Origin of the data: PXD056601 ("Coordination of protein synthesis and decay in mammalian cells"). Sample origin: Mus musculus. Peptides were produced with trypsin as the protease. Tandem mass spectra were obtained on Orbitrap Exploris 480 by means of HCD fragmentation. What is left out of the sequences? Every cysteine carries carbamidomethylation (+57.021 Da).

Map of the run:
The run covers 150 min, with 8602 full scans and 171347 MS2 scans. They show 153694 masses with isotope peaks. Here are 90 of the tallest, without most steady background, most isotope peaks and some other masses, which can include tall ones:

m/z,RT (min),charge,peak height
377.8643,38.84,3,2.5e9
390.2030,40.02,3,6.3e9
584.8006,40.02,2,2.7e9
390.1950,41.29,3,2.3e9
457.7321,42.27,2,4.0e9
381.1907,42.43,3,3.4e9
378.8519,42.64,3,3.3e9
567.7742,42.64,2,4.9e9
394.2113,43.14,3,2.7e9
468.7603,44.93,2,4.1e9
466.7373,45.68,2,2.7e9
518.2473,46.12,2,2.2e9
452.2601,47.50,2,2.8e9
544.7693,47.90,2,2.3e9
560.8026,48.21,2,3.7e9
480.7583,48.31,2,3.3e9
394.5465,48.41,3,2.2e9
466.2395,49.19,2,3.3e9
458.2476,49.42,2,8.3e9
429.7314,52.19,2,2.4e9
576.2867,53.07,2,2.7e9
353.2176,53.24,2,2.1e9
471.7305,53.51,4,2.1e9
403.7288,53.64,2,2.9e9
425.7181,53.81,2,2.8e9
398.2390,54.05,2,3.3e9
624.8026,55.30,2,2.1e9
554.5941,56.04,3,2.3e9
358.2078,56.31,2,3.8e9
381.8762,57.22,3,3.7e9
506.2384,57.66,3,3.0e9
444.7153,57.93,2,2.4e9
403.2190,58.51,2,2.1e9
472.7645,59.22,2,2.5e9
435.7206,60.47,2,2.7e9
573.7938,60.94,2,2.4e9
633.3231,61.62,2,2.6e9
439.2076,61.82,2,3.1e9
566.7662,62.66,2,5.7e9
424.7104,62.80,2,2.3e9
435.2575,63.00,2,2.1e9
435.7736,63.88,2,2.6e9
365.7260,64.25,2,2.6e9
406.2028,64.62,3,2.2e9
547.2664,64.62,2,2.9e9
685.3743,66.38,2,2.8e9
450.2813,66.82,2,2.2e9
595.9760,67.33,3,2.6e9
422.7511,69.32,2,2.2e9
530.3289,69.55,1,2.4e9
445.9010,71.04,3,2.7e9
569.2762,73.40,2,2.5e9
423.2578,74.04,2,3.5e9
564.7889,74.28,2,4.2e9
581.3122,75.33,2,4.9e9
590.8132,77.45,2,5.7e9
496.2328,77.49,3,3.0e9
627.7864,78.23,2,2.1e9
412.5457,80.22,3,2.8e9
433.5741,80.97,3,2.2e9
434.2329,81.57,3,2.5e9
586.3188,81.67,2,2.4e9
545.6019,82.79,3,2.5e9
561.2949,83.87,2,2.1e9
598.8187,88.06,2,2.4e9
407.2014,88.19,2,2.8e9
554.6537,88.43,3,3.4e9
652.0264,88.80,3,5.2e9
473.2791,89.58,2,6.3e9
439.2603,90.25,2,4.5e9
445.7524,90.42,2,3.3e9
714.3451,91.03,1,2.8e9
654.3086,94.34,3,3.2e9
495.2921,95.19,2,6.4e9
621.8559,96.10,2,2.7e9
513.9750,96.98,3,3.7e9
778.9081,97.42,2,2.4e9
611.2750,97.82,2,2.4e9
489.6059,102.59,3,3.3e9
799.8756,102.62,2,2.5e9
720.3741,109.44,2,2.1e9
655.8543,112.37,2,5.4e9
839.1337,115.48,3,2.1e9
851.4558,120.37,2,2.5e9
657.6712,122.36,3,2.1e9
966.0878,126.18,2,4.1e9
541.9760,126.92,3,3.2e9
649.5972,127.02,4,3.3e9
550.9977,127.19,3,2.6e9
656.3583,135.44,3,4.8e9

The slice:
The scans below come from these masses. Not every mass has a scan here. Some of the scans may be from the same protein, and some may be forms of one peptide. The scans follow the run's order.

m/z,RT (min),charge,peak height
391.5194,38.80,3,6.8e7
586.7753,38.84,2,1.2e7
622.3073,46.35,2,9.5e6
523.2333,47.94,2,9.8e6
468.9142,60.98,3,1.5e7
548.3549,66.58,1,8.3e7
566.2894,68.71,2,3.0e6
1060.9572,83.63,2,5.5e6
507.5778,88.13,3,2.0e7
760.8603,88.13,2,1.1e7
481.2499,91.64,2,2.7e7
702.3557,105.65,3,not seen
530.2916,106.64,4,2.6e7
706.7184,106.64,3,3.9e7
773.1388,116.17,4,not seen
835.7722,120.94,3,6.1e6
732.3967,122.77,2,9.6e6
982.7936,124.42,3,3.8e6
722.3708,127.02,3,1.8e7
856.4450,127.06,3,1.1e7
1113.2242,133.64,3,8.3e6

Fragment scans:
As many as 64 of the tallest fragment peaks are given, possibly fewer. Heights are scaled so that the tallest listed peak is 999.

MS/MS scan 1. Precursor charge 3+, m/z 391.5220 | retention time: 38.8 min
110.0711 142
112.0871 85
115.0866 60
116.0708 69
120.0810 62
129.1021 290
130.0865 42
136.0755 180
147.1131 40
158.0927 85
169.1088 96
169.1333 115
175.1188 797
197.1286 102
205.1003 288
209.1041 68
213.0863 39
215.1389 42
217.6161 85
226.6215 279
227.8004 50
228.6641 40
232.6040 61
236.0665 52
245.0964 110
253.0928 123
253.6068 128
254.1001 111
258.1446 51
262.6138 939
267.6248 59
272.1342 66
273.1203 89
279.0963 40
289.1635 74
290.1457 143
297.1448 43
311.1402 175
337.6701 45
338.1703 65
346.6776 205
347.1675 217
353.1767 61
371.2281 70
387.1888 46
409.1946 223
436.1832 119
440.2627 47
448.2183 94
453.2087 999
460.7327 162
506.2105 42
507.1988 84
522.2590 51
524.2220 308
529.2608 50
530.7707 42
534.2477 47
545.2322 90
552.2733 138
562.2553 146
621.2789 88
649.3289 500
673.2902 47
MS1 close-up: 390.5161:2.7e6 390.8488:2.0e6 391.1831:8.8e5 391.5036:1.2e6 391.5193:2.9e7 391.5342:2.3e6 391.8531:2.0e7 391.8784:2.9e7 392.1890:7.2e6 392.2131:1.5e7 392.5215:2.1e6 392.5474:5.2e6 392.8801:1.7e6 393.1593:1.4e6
What it could be: {"DHRDPVYDR": "90%"}
From: Nuclear receptor coactivator 5 (Ncoa5, Q91W39)
Matched peaks: 453.2087 (y3); 262.6138 (b4(2+)); 175.1188 (y1); 649.3289 (y5); 524.2220 (b4); 205.1003 (b3(2+)); 409.1946 (b3); 136.0755 (imm(Y)); 311.1402 (b5(2+)); 460.7327 (y7(2+)); 290.1457 (y2); 110.0711 (imm(H)); 552.2733 (y4); 253.6068 (b4-H2O(2+)); 253.0928 (b2); 436.1832 (y3-NH3); 169.1333 (int(PV-CO)); 254.1001 (b4-NH3(2+)); 197.1286 (int(PV)); 273.1203 (y2-NH3); 621.2789 (b5); 112.0871 (imm(R-NH3)); 158.0927 (y1-NH3); 507.1988 (b4-NH3); 272.1342 (y2-H2O); 353.1767 (y8(3+)); 529.2608 (y8(2+)); 506.2105 (b4-H2O); 279.0963 (int(YD)); 213.0863 (int(DP))

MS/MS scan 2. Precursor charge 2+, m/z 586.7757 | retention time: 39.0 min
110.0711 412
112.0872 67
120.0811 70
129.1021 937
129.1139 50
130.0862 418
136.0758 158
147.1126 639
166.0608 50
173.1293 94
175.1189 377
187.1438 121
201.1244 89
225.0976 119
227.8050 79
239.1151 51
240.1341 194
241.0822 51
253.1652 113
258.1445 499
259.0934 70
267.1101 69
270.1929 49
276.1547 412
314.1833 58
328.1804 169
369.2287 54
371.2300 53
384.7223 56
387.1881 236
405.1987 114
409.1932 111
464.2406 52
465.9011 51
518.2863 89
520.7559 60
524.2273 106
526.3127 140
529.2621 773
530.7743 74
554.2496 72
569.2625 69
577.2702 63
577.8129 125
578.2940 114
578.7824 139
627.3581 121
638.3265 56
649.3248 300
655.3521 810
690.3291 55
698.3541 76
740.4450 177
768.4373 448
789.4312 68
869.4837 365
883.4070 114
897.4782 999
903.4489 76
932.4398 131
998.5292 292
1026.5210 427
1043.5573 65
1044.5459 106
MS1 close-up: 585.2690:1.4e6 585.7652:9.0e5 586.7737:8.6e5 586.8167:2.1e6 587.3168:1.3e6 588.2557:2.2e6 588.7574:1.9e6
Same neutral mass as scan 1, in a different charge state and at about the same time. The peaks in common include scan 1's b3, b4, y1, y5 and y8(2+).
What it could be: {"DHRDPVYDR": "95%"}
From: Nuclear receptor coactivator 5 (Ncoa5, Q91W39)
Matched peaks: 529.2621 (y8(2+)); 110.0711 (imm(H)); 175.1189 (y1); 649.3248 (y5); 136.0758 (imm(Y)); 225.0976 (a2); 883.4070 (b7); 409.1932 (b3); 524.2273 (b4); 112.0872 (imm(R-NH3)); 520.7559 (y8-NH3(2+)); 129.1139 (imm(R))
Further peaks fit a co-eluting peptide: IRQQEIEEK (2+), giving 147.1126 (y1); 270.1929 (b2); 276.1547 (y2); 405.1987 (y3); 526.3127 (b4); 655.3521 (b5); 768.4373 (b6); 897.4782 (b7); 1026.5210 (b8)

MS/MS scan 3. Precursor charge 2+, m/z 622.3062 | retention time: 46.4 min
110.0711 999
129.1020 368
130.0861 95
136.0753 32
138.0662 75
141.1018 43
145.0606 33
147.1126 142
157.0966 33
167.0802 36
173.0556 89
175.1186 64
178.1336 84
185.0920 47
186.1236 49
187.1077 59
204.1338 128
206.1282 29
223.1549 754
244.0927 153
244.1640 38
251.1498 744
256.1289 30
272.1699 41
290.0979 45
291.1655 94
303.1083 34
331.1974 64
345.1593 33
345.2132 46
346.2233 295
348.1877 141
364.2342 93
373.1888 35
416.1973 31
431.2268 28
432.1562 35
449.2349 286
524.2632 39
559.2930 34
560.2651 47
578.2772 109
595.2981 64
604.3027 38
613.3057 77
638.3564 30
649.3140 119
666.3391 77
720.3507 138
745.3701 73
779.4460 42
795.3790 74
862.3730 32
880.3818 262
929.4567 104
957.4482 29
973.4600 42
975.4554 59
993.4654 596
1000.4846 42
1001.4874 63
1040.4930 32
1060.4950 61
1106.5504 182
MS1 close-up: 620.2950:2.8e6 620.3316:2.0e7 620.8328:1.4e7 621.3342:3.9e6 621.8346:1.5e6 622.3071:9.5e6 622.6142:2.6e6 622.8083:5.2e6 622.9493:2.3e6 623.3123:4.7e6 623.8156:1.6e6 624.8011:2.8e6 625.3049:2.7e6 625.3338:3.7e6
What it could be: {"HLLCAAETGSGK": "99%"}
From: Probable ATP-dependent RNA helicase DDX28 (Ddx28, Q9CWT6)
Matched peaks: 110.0711 (imm(H)); 223.1549 (a2); 251.1498 (b2); 993.4654 (y10); 129.1020 (y1-H2O); 346.2233 (b3-H2O); 449.2349 (y5); 880.3818 (y9); 1106.5504 (y11); 147.1126 (y1); 348.1877 (y4); 720.3507 (y8); 204.1338 (y2); 649.3140 (y7); 578.2772 (y6); 130.0861 (y1-NH3); 291.1655 (y3); 364.2342 (b3); 613.3057 (parent-H2O(2+)); 666.3391 (b6); 795.3790 (b7); 595.2981 (b5); 187.1077 (y2-NH3); 975.4554 (y10-H2O); 186.1236 (y2-H2O); 560.2651 (y6-H2O); 524.2632 (b4); 432.1562 (int(CAAE)); 145.0606 (int(GS)); 345.1593 (int(LCA)); 862.3730 (y9-H2O); 416.1973 (int(LCAA)); 431.2268 (y5-H2O)

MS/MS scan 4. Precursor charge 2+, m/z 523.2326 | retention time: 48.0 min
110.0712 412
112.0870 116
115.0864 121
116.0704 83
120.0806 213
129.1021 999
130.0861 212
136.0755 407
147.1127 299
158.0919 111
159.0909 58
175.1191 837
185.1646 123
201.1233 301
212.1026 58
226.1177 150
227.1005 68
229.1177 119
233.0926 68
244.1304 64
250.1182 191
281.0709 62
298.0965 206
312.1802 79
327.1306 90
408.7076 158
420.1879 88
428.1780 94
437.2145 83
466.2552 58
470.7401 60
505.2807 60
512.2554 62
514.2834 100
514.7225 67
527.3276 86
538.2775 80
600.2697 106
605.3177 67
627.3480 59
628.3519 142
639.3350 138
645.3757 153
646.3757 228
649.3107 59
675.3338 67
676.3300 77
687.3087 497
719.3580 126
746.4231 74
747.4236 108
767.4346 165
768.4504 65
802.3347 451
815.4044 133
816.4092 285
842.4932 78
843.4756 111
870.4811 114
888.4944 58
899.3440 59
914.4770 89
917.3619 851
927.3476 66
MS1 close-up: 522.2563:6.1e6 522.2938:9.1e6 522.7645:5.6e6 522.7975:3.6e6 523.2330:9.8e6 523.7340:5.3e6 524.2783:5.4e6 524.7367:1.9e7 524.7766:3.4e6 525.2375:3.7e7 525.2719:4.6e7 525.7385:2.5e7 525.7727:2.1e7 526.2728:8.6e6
What it could be: {"KDDSYFDR": "99%"}
From: Nuclear receptor coactivator 5 (Ncoa5, Q91W39)
Matched peaks: 917.3619 (y7); 175.1191 (y1); 687.3087 (y5); 802.3347 (y6); 136.0755 (imm(Y)); 120.0806 (imm(F)); 226.1177 (b2-H2O); 112.0870 (imm(R-NH3)); 158.0919 (y1-NH3); 600.2697 (y4); 428.1780 (b4-H2O); 420.1879 (y3-NH3); 437.2145 (y3); 227.1005 (b2-NH3); 514.7225 (parent-NH3(2+)); 244.1304 (b2); 899.3440 (y7-H2O)

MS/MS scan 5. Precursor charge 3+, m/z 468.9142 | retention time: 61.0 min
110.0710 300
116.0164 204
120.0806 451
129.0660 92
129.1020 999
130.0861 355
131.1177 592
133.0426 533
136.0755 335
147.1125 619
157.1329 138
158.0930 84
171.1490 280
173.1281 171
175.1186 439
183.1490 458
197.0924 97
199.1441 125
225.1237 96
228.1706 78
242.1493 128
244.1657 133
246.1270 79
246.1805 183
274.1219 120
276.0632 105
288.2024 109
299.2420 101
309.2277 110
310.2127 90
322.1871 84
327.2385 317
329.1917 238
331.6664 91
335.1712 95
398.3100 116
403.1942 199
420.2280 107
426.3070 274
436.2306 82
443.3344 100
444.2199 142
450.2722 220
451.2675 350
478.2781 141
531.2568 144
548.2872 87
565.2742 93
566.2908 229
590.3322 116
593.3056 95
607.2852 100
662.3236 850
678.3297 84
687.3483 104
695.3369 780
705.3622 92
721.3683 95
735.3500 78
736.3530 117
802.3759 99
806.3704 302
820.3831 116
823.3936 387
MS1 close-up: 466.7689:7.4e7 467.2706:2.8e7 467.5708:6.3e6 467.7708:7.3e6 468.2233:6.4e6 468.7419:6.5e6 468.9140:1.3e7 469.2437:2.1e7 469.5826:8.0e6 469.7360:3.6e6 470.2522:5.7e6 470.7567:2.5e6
What it could be: {"KVVVCDNGT[Dehydrated]GFVK": "70%", "KVVVCD[Dehydrated]NGTGFVK": "15%"}
Same sequence; the site is what is uncertain.
From: Actin-related protein 2 (Actr2, P61161)
Matched peaks (first sequence): 129.1020 (y1-H2O); 147.1125 (y1); 133.0426 (imm(C(cam))); 120.0806 (imm(F)); 130.0861 (y1-NH3); 327.2385 (b3); 426.3070 (b4); 450.2722 (y4); 246.1805 (y2); 398.3100 (a4); 590.3322 (y6); 309.2277 (b3-H2O); 687.3483 (y7-NH3); 299.2420 (a3); 802.3759 (y8-NH3); 310.2127 (b3-NH3); 228.1706 (b2)

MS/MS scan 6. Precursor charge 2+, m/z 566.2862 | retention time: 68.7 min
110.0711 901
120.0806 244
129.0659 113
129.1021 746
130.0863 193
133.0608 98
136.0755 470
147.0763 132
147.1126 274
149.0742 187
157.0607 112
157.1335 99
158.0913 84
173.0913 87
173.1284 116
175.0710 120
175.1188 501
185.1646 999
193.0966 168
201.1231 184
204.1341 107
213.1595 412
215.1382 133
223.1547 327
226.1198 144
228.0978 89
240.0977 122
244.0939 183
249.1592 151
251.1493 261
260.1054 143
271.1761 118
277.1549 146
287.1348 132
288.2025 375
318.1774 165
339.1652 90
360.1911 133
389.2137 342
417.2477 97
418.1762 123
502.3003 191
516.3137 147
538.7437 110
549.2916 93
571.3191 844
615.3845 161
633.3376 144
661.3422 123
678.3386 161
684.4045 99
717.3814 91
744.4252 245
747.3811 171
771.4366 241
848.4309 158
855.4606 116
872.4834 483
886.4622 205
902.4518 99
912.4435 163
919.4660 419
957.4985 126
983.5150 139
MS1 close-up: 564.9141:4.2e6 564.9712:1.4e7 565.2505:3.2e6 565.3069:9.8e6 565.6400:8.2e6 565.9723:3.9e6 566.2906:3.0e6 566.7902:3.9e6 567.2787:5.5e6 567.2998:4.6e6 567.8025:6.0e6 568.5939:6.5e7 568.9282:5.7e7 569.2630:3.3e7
What it could be: {"SSADSLPGELR": "99%"}
From: a variant or close relative of Nuclear receptor coactivator 5 (Ncoa5, Q91W39)
Matched peaks: 571.3191 (y5); 175.1188 (y1); 288.2025 (y2); 771.4366 (y7); 886.4622 (y8); 277.1549 (y5-H2O(2+)); 147.0763 (a2); 957.4985 (y9); 175.0710 (b2); 271.1761 (y2-NH3); 157.0607 (b2-H2O); 684.4045 (y6); 417.2477 (y3); 228.0978 (b3-H2O); 158.0913 (y1-NH3)

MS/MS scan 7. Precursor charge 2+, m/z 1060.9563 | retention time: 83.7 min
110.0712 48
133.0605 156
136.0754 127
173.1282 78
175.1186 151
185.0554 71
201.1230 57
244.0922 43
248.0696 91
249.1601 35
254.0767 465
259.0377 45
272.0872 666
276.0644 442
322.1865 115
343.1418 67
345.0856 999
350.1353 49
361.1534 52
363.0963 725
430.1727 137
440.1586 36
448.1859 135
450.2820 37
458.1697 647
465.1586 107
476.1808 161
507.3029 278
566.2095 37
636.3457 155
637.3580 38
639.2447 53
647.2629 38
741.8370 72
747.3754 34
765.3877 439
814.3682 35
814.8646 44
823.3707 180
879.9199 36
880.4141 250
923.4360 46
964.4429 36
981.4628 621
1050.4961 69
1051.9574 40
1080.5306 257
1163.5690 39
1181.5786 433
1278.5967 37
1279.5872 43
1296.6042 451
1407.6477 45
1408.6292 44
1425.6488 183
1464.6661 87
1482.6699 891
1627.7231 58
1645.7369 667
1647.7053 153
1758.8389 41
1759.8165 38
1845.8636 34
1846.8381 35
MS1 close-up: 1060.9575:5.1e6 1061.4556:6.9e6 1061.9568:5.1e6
What it could be: {"DCSIYGEDTVTDEEGKFR": "99%"}
From: BOS complex subunit NOMO1 (Nomo1, Q6GQT9)
Matched peaks: 345.0856 (b3-H2O); 1482.6699 (y13); 363.0963 (b3); 1645.7369 (y14); 458.1697 (b4-H2O); 981.4628 (y8); 1296.6042 (y11); 276.0644 (b2); 765.3877 (y6); 1181.5786 (y10); 507.3029 (y4); 1080.5306 (y9); 880.4141 (y7); 1425.6488 (y12); 823.3707 (y14(2+)); 476.1808 (b4); 636.3457 (y5); 175.1186 (y1); 448.1859 (a4); 136.0754 (imm(Y)); 322.1865 (y2); 465.1586 (int(YGED)); 248.0696 (a2); 1464.6661 (y13-H2O); 173.1282 (int(SI-CO)); 741.8370 (y13(2+)); 343.1418 (int(CSI-H2O)); 1627.7231 (y14-H2O); 201.1230 (int(SI)); 639.2447 (b5); 361.1534 (int(CSI)); 350.1353 (int(YGE)); 923.4360 (y16(2+)); 1407.6477 (y12-H2O); 814.8646 (y14-NH3(2+)); 1408.6292 (y12-NH3); 1279.5872 (y11-NH3); 1051.9574 (parent-H2O(2+)); 1163.5690 (y10-H2O); 1278.5967 (y11-H2O); 450.2820 (y3); 879.9199 (y15(2+)); 964.4429 (y8-NH3); 814.3682 (y14-H2O(2+)); 747.3754 (y6-H2O); 1845.8636 (y16)

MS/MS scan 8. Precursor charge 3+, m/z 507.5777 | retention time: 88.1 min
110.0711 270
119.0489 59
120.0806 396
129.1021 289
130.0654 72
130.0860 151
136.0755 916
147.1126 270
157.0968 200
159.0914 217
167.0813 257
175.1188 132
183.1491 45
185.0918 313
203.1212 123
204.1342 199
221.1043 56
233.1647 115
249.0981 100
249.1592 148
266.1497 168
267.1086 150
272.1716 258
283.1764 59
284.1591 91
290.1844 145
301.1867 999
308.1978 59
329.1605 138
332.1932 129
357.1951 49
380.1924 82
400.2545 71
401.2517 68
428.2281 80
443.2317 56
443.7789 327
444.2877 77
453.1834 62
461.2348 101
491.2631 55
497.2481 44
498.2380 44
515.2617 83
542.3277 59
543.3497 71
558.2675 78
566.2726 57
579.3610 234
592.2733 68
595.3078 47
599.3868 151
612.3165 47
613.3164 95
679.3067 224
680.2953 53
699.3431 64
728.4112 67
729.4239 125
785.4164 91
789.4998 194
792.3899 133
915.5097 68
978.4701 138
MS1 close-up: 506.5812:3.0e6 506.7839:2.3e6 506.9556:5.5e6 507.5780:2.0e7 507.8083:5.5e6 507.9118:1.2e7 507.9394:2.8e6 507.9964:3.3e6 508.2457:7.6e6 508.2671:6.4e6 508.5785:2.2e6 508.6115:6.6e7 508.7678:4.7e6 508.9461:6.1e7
What it could be: {"YLEHWLSMEGQK": "99%"}
From: Phosphoenolpyruvate carboxykinase [GTP], mitochondrial (Pck2, Q8BH04)
Matched peaks: 136.0755 (imm(Y)); 129.1021 (y1-H2O); 147.1126 (y1); 110.0711 (imm(H)); 679.3067 (y6); 159.0914 (imm(W)); 130.0860 (y1-NH3); 249.1592 (a2); 978.4701 (y8); 792.3899 (y7); 332.1932 (y3); 461.2348 (y4); 380.1924 (int(LEH)); 558.2675 (y9(2+)); 592.2733 (y5); 566.2726 (int(LEHW))

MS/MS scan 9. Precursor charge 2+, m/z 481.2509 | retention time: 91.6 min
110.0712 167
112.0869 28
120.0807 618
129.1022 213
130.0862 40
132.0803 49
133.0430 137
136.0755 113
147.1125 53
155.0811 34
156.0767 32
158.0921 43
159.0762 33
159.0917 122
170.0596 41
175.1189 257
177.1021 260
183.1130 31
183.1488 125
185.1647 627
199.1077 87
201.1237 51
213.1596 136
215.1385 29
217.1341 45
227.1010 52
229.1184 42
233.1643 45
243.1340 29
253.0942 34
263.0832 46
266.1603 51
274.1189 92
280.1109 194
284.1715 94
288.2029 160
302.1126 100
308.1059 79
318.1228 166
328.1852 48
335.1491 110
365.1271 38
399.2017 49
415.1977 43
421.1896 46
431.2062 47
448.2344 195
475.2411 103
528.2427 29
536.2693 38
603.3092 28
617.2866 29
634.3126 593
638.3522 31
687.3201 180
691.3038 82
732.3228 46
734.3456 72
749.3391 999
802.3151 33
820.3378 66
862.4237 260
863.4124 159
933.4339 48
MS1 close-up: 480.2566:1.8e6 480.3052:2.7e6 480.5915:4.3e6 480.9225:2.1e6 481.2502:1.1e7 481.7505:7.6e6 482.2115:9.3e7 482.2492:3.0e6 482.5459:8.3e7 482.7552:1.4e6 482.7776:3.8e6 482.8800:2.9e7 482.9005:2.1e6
What it could be: {"VLDWICR": "99%"}
From: Phosphoenolpyruvate carboxykinase [GTP], mitochondrial (Pck2, Q8BH04)
Matched peaks: 749.3391 (y5); 185.1647 (a2); 634.3126 (y4); 862.4237 (y6); 175.1189 (y1); 448.2344 (y3); 318.1228 (y2-NH3); 133.0430 (imm(C(cam))); 213.1596 (b2); 159.0917 (imm(W)); 335.1491 (y2); 302.1126 (int(DW)); 274.1189 (int(DW-CO)); 201.1237 (int(LD-CO)); 328.1852 (b3); 431.2062 (y3-NH3); 415.1977 (int(LDW)); 158.0921 (y1-NH3); 229.1184 (int(LD)); 617.2866 (y4-NH3); 112.0869 (imm(R-NH3))
Further peaks fit a co-eluting peptide: GFCFLEYEDHK (3+), giving 147.1125 (y1); 284.1715 (y2); 365.1271 (b3); 399.2017 (y3); 528.2427 (y4); 691.3038 (y5); 933.4339 (y7)

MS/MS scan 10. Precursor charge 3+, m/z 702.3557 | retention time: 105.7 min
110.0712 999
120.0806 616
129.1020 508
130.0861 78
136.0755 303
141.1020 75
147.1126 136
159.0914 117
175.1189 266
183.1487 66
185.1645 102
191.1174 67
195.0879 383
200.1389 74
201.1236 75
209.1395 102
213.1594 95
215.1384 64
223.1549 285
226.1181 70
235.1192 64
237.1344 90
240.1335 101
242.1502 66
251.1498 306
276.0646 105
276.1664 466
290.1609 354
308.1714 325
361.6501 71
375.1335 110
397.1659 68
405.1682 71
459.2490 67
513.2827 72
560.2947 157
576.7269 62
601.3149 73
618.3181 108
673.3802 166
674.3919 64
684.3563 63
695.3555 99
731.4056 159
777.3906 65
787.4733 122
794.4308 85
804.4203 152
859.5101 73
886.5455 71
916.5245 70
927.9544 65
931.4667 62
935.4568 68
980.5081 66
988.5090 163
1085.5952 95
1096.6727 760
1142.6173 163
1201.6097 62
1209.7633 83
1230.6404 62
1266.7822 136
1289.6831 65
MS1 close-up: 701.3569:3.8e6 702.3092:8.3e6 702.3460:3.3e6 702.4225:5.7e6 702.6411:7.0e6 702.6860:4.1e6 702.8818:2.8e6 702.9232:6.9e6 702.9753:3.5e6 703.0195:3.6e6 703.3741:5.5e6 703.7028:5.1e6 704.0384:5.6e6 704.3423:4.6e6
What it could be: {"HLWDYTFGPEKLNIDTR": "99%"}
From: Actin-related protein 2 (Actr2, P61161)
Matched peaks: 110.0712 (imm(H)); 120.0806 (imm(F)); 276.1664 (y2); 251.1498 (b2); 136.0755 (imm(Y)); 223.1549 (a2); 175.1189 (y1); 1142.6173 (y10); 731.4056 (y6); 159.0914 (imm(W)); 618.3181 (y5); 1085.5952 (y9); 1289.6831 (y11); 927.9544 (y15(2+))
Further peaks fit a co-eluting peptide: HGLPLVTLTLPSR (2+), giving 195.0879 (b2); 308.1714 (b3); 1096.6727 (y10); 1209.7633 (y11); 1266.7822 (y12)

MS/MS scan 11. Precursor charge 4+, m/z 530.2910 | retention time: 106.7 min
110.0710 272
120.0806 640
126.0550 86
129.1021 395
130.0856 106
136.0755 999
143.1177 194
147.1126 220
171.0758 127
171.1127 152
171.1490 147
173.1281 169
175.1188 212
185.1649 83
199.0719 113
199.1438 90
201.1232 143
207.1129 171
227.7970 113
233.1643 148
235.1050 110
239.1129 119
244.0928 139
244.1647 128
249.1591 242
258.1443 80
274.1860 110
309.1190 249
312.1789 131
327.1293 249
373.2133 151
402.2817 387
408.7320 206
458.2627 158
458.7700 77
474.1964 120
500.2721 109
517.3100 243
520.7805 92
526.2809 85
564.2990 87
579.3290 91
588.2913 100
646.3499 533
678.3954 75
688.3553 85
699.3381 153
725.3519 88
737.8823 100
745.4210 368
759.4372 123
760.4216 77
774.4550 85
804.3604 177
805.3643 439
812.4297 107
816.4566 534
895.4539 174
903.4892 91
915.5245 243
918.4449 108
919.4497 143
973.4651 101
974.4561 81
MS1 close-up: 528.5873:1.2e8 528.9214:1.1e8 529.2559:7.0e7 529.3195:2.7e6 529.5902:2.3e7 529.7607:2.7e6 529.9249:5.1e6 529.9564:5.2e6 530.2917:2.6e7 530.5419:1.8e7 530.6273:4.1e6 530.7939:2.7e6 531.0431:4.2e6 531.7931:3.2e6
What it could be: {"ESQFLKEELVVAVEDVRK": "90%"}
From: Catenin alpha-1 (Ctnna1, P26231)
Matched peaks: 120.0806 (imm(F)); 816.4566 (y7); 646.3499 (y5); 129.1021 (y1-H2O); 402.2817 (y3); 745.4210 (y6); 327.1293 (b3-H2O); 517.3100 (y4); 915.5245 (y8); 147.1126 (y1); 408.7320 (y7(2+)); 458.2627 (y8(2+)); 373.2133 (y6(2+)); 474.1964 (b4-H2O); 199.0719 (b2-H2O); 500.2721 (int(LKEE)); 130.0856 (y1-NH3); 973.4651 (b8-H2O)

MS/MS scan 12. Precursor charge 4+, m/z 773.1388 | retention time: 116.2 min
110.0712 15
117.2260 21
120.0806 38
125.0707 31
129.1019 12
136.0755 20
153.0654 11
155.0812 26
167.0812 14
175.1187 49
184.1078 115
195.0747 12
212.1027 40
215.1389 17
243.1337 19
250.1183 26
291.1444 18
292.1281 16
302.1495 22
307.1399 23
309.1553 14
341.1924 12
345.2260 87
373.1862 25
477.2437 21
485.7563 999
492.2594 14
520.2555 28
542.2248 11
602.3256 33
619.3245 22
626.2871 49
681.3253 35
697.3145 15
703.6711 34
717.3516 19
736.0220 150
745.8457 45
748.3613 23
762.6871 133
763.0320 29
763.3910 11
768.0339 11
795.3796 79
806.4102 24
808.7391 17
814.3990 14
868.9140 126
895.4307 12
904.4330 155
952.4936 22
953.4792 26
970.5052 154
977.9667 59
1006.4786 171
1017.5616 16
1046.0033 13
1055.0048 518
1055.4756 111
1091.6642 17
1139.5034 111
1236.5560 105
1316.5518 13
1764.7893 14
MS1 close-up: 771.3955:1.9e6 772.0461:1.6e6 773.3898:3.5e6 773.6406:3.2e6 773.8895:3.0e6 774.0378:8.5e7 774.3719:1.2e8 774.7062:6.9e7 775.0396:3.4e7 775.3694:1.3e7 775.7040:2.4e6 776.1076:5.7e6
What it could be: {"ELLFYPPSMEATVSGESCPGKLIEIHGK": "60%"}
From: BOS complex subunit NOMO1 (Nomo1, Q6GQT9), if the peptide is right
Matched peaks: 120.0806 (imm(F)); 806.4102 (y15(2+)); 136.0755 (imm(Y)); 243.1337 (b2); 1091.6642 (y10); 215.1389 (a2); 808.7391 (y23(3+)); 110.0712 (imm(H)); 129.1019 (y1-H2O); 341.1924 (y3); 763.3910 (b6)
Further peaks fit a co-eluting peptide: NPPGFAFVEFEDPRDAADAVR (3+), giving 175.1187 (y1); 212.1027 (b2); 309.1553 (b3); 345.2260 (y3); 602.3256 (y6); 717.3516 (y7); 970.5052 (y9)

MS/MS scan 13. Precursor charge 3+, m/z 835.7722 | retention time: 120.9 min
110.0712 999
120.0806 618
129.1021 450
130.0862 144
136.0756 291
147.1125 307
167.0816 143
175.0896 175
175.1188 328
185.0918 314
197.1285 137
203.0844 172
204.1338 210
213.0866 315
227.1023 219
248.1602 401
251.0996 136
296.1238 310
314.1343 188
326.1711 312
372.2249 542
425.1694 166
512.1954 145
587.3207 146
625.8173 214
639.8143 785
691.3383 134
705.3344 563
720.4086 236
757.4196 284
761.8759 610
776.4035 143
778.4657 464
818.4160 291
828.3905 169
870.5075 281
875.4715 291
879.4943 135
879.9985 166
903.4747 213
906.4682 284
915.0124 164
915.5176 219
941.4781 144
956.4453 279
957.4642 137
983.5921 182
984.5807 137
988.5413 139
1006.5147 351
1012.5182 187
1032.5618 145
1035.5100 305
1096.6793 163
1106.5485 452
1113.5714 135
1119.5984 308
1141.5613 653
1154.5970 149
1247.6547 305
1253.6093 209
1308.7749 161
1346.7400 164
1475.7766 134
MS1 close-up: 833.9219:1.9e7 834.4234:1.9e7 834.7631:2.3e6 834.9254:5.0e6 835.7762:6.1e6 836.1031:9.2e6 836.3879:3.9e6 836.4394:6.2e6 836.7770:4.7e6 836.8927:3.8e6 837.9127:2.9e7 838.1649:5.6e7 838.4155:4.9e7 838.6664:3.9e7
What it could be: {"LARDEGWLAEHMLILGITNPAGK": "90%"}
From: Phosphoenolpyruvate carboxykinase [GTP], mitochondrial (Pck2, Q8BH04)
Matched peaks: 110.0712 (imm(H)); 639.8143 (b11(2+)); 1141.5613 (b10); 761.8759 (b13(2+)); 705.3344 (b12(2+)); 372.2249 (y4); 129.1021 (y1-H2O); 147.1125 (y1); 818.4160 (b14(2+)); 757.4196 (y8); 870.5075 (y9); 903.4747 (b16(2+)); 204.1338 (y2); 1012.5182 (b9); 983.5921 (y10); 828.3905 (b7); 1346.7400 (y13-H2O); 1096.6793 (y11); 587.3207 (y6); 941.4781 (b8); 130.0862 (y1-NH3); 1113.5714 (a10); 1475.7766 (y14-H2O)

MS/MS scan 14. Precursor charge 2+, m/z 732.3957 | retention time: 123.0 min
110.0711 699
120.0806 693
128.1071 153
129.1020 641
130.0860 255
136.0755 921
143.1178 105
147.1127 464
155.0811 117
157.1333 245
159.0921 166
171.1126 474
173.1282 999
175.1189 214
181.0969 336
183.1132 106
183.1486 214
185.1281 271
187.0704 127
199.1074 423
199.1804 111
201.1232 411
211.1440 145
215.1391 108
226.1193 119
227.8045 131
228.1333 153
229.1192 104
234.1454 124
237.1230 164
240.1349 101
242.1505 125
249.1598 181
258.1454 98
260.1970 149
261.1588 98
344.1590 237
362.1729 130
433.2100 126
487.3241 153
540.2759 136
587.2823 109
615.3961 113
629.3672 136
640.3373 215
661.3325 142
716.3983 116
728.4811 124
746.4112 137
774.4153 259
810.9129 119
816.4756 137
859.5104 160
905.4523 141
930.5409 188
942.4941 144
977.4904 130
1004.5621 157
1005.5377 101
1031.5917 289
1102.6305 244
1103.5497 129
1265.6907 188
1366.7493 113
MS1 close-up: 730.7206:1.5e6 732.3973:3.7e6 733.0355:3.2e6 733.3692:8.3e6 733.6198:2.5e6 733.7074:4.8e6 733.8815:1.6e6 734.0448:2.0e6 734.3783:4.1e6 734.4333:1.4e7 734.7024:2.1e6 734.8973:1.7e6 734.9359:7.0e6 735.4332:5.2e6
What it could be: {"PTYATAMLQNLLK": "99%"}
From: Unconventional myosin-VI (Myo6, Q64331)
Matched peaks: 136.0755 (imm(Y)); 129.1020 (y1-H2O); 171.1126 (a2); 147.1127 (y1); 199.1074 (b2); 181.0969 (b2-H2O); 1031.5917 (y9); 130.0860 (y1-NH3); 1102.6305 (y10); 344.1590 (b3-H2O); 1265.6907 (y11); 930.5409 (y8); 859.5104 (y7); 487.3241 (y4); 260.1970 (y2); 362.1729 (b3); 977.4904 (b9); 433.2100 (b4); 1366.7493 (y12); 587.2823 (b6-H2O)

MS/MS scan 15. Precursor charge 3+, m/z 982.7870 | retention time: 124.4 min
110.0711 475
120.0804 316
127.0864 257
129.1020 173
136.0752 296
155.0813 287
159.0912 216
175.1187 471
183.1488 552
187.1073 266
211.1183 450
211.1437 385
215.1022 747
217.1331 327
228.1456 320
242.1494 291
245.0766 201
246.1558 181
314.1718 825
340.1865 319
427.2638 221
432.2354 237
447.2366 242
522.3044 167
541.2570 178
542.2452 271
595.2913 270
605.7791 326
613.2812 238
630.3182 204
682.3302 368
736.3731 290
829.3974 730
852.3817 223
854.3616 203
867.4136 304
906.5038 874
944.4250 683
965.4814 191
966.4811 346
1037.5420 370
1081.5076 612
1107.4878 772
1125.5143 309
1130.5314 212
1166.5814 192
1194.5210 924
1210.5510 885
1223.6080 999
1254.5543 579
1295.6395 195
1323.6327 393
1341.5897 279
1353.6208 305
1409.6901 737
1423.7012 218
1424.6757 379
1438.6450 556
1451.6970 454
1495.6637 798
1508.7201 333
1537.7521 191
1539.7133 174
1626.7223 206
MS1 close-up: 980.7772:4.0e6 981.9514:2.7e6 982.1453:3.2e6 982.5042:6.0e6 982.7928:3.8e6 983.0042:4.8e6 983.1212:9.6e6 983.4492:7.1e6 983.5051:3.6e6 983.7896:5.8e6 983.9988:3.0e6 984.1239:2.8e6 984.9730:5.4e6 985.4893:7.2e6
What it could be: {"ARPPGQEMVDELQGPFSYDFSYWAR": "99%"}
From: BOS complex subunit NOMO1 (Nomo1, Q6GQT9)
Matched peaks: 1194.5210 (y9); 1210.5510 (b11); 1495.6637 (y12); 1107.4878 (y8); 215.1022 (int(VD)); 829.3974 (y6); 944.4250 (y7); 1081.5076 (b10); 1254.5543 (y21-NH3(2+)); 1438.6450 (y11); 175.1187 (y1); 1451.6970 (b13); 211.1183 (b2-NH3); 1323.6327 (b12); 682.3302 (y5); 966.4811 (b9); 1508.7201 (b14); 605.7791 (b11(2+)); 228.1456 (b2); 120.0804 (imm(F)); 867.4136 (b8); 136.0752 (imm(Y)); 242.1494 (int(LQ)); 736.3731 (b7); 155.0813 (int(PG)); 1341.5897 (y10); 187.1073 (int(VD-CO)); 127.0864 (int(PG-CO)); 432.2354 (y3); 1423.7012 (a13); 159.0912 (imm(W)); 245.0766 (int(DE)); 1295.6395 (a12); 246.1558 (y2); 541.2570 (b10(2+))

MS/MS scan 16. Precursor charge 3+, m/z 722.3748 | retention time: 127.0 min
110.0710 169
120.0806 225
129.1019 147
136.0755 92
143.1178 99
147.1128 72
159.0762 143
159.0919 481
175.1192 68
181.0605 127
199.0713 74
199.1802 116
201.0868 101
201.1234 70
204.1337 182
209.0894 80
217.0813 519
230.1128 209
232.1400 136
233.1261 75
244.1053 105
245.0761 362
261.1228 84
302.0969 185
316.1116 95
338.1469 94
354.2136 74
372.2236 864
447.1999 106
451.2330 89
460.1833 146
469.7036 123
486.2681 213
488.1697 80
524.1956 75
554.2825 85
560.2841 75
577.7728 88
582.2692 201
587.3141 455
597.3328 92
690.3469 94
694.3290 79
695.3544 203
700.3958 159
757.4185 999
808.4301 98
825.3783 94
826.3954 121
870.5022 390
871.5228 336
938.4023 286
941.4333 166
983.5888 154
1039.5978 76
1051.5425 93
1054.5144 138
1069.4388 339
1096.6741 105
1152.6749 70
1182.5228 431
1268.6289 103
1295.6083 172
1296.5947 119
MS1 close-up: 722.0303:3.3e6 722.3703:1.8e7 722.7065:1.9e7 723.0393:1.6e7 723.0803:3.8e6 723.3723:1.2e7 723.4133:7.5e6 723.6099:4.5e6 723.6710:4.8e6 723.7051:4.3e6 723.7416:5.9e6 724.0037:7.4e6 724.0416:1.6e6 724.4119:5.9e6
Against scan 13, the neutral mass is about 340.19 Da lighter. The peaks in common include scan 13's y1, y2, y4, y6, y8, y9, y10 and y11.
What it could be: {"DEGWLAEHMLILGITNPAGK": "99%"}
From: Phosphoenolpyruvate carboxykinase [GTP], mitochondrial (Pck2, Q8BH04)
Matched peaks: 757.4185 (y8); 372.2236 (y4); 217.0813 (a2); 159.0919 (imm(W)); 587.3141 (y6); 1182.5228 (b10); 870.5022 (y9); 245.0761 (b2); 1069.4388 (b9); 938.4023 (b8); 486.2681 (y5); 302.0969 (b3); 204.1337 (y2); 1295.6083 (b11); 110.0710 (imm(H)); 700.3958 (y7); 983.5888 (y10); 129.1019 (y1-H2O); 469.7036 (b8(2+)); 1096.6741 (y11); 244.1053 (int(GW)); 201.0868 (int(AE)); 338.1469 (int(AEH)); 354.2136 (y4-H2O); 147.1128 (y1)

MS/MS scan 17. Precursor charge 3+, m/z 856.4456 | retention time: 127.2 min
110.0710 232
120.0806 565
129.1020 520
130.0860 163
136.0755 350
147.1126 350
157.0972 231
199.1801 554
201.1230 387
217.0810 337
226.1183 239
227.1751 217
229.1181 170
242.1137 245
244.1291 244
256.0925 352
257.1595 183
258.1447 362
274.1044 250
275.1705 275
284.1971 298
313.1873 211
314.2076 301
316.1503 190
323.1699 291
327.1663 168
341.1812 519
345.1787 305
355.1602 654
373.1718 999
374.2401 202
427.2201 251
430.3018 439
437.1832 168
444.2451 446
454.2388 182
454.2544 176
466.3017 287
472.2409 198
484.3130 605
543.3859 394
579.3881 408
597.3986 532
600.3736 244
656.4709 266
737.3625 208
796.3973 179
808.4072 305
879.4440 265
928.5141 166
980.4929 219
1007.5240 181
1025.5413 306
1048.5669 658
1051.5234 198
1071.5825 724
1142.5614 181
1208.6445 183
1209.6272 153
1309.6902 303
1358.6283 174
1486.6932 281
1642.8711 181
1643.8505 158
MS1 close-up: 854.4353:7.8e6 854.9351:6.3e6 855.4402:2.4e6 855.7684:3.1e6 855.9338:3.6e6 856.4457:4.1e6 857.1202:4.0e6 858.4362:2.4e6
What it could be: {"VGSEVPGSVISFVTHPWDVSLVQK": "90%"}
From: Probable ATP-dependent RNA helicase DDX28 (Ddx28, Q9CWT6)
Matched peaks: 373.1718 (b4); 1071.5825 (y9); 1048.5669 (y19(2+)); 355.1602 (b4-H2O); 120.0806 (imm(F)); 129.1020 (a2); 341.1812 (int(VPGS)); 444.2451 (a5); 258.1447 (y2-NH3); 256.0925 (int(GSE-H2O)); 147.1126 (y1); 345.1787 (a4); 1309.6902 (y11); 275.1705 (y2); 274.1044 (int(GSE)); 242.1137 (int(PGS)); 244.1291 (b3); 226.1183 (b3-H2O); 110.0710 (imm(H)); 157.0972 (b2); 374.2401 (y3); 472.2409 (b5); 316.1503 (int(SEV)); 257.1595 (y2-H2O); 1208.6445 (y10); 1642.8711 (y14); 130.0860 (y1-NH3)

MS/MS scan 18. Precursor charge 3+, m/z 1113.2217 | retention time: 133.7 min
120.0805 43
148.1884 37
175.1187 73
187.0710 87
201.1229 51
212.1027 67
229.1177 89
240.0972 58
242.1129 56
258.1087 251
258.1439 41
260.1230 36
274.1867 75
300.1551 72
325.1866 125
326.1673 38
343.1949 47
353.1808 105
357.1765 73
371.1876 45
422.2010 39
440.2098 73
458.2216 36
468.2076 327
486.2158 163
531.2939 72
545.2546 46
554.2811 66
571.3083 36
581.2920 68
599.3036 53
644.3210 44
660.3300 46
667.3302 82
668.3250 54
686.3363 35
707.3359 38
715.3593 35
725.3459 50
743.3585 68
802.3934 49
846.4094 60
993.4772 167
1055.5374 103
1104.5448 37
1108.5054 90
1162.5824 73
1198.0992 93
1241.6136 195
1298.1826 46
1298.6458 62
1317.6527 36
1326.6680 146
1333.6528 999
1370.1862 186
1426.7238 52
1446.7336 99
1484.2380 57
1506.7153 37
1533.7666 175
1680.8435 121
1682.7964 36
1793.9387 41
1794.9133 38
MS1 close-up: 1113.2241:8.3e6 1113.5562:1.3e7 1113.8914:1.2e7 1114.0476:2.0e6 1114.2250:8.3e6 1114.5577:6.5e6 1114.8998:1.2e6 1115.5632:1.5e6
What it could be: {"EGALDLSGLSAVDTSQLFSIPKDFWEQEVR": "99%"}
From: Phosphoenolpyruvate carboxykinase [GTP], mitochondrial (Pck2, Q8BH04)
Matched peaks: 1333.6528 (y10); 468.2076 (b5-H2O); 258.1087 (b3); 1241.6136 (y21(2+)); 1370.1862 (y24(2+)); 1533.7666 (y12); 993.4772 (y7); 486.2158 (b5); 1326.6680 (y23(2+)); 1680.8435 (y13); 353.1808 (b4-H2O); 1055.5374 (y17(2+)); 1446.7336 (y11); 1198.0992 (y20(2+)); 1108.5054 (y8); 229.1177 (int(LD)); 187.0710 (b2); 667.3302 (y10(2+)); 274.1867 (y2); 175.1187 (y1); 357.1765 (int(QEV)); 1162.5824 (y19(2+)); 531.2939 (y4); 300.1551 (int(ALD)); 581.2920 (b6-H2O); 743.3585 (b8); 846.4094 (y6); 240.0972 (b3-H2O); 1484.2380 (y26(2+)); 668.3250 (b7-H2O); 599.3036 (b6); 1426.7238 (y25(2+)); 201.1229 (int(LS)); 725.3459 (b8-H2O); 343.1949 (a4); 660.3300 (y5); 371.1876 (b4); 120.0805 (imm(F)); 258.1439 (int(LSG)); 571.3083 (a6); 1317.6527 (y23-H2O(2+)); 458.2216 (a5); 715.3593 (y11-NH3(2+)); 686.3363 (b7)

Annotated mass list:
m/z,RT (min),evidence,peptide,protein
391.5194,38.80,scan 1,DHRDPVYDR,Ncoa5
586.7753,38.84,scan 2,DHRDPVYDR,Ncoa5
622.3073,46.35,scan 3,HLLCAAETGSGK,Ddx28
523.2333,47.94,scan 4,KDDSYFDR,Ncoa5
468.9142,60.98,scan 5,KVVVCDNGT[Dehydrated]GFVK (site uncertain),Actr2
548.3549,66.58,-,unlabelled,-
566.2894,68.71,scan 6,SSADSLPGELR,a variant or close relative of Ncoa5
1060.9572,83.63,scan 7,DCSIYGEDTVTDEEGKFR,Nomo1
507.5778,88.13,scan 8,YLEHWLSMEGQK,Pck2
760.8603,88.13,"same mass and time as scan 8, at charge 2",YLEHWLSMEGQK,Pck2
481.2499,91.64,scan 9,VLDWICR,Pck2
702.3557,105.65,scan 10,HLWDYTFGPEKLNIDTR,Actr2
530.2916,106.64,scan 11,ESQFLKEELVVAVEDVRK,Ctnna1
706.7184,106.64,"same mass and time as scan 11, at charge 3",ESQFLKEELVVAVEDVRK,Ctnna1
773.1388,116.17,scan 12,ELLFYPPSMEATVSGESCPGKLIEIHGK (uncertain),"Nomo1, if the peptide is right"
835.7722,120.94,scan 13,LARDEGWLAEHMLILGITNPAGK,Pck2
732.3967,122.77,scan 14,PTYATAMLQNLLK,Myo6
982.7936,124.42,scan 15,ARPPGQEMVDELQGPFSYDFSYWAR,Nomo1
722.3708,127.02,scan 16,DEGWLAEHMLILGITNPAGK,Pck2
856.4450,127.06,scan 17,VGSEVPGSVISFVTHPWDVSLVQK,Ddx28
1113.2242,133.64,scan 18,EGALDLSGLSAVDTSQLFSIPKDFWEQEVR,Pck2

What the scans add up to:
- Scans 1, 2, 4 and 6: 3 peptides of Nuclear receptor coactivator 5 (Ncoa5, Q91W39) or of its close relatives.
- Scans 3 and 17: 2 peptides of Probable ATP-dependent RNA helicase DDX28 (Ddx28, Q9CWT6). These scans cover residues 167-178 and 491-514 of its 540 residues.
- Scans 5 and 10: 2 peptides of Actin-related protein 2 (Actr2, P61161). These scans cover residues 7-19 and 87-103 of its 394 residues.
- Scans 7 and 15: 2 peptides of BOS complex subunit NOMO1 (Nomo1, Q6GQT9). These scans cover residues 726-750 and 979-996 of its 1214 residues. Scan 12 may belong here too.
- Scans 8, 9, 13, 16 and 18: 5 peptides of Phosphoenolpyruvate carboxykinase [GTP], mitochondrial (Pck2, Q8BH04). These scans cover residues 272-294, 511-522, 554-560 and 579-608 of its 640 residues.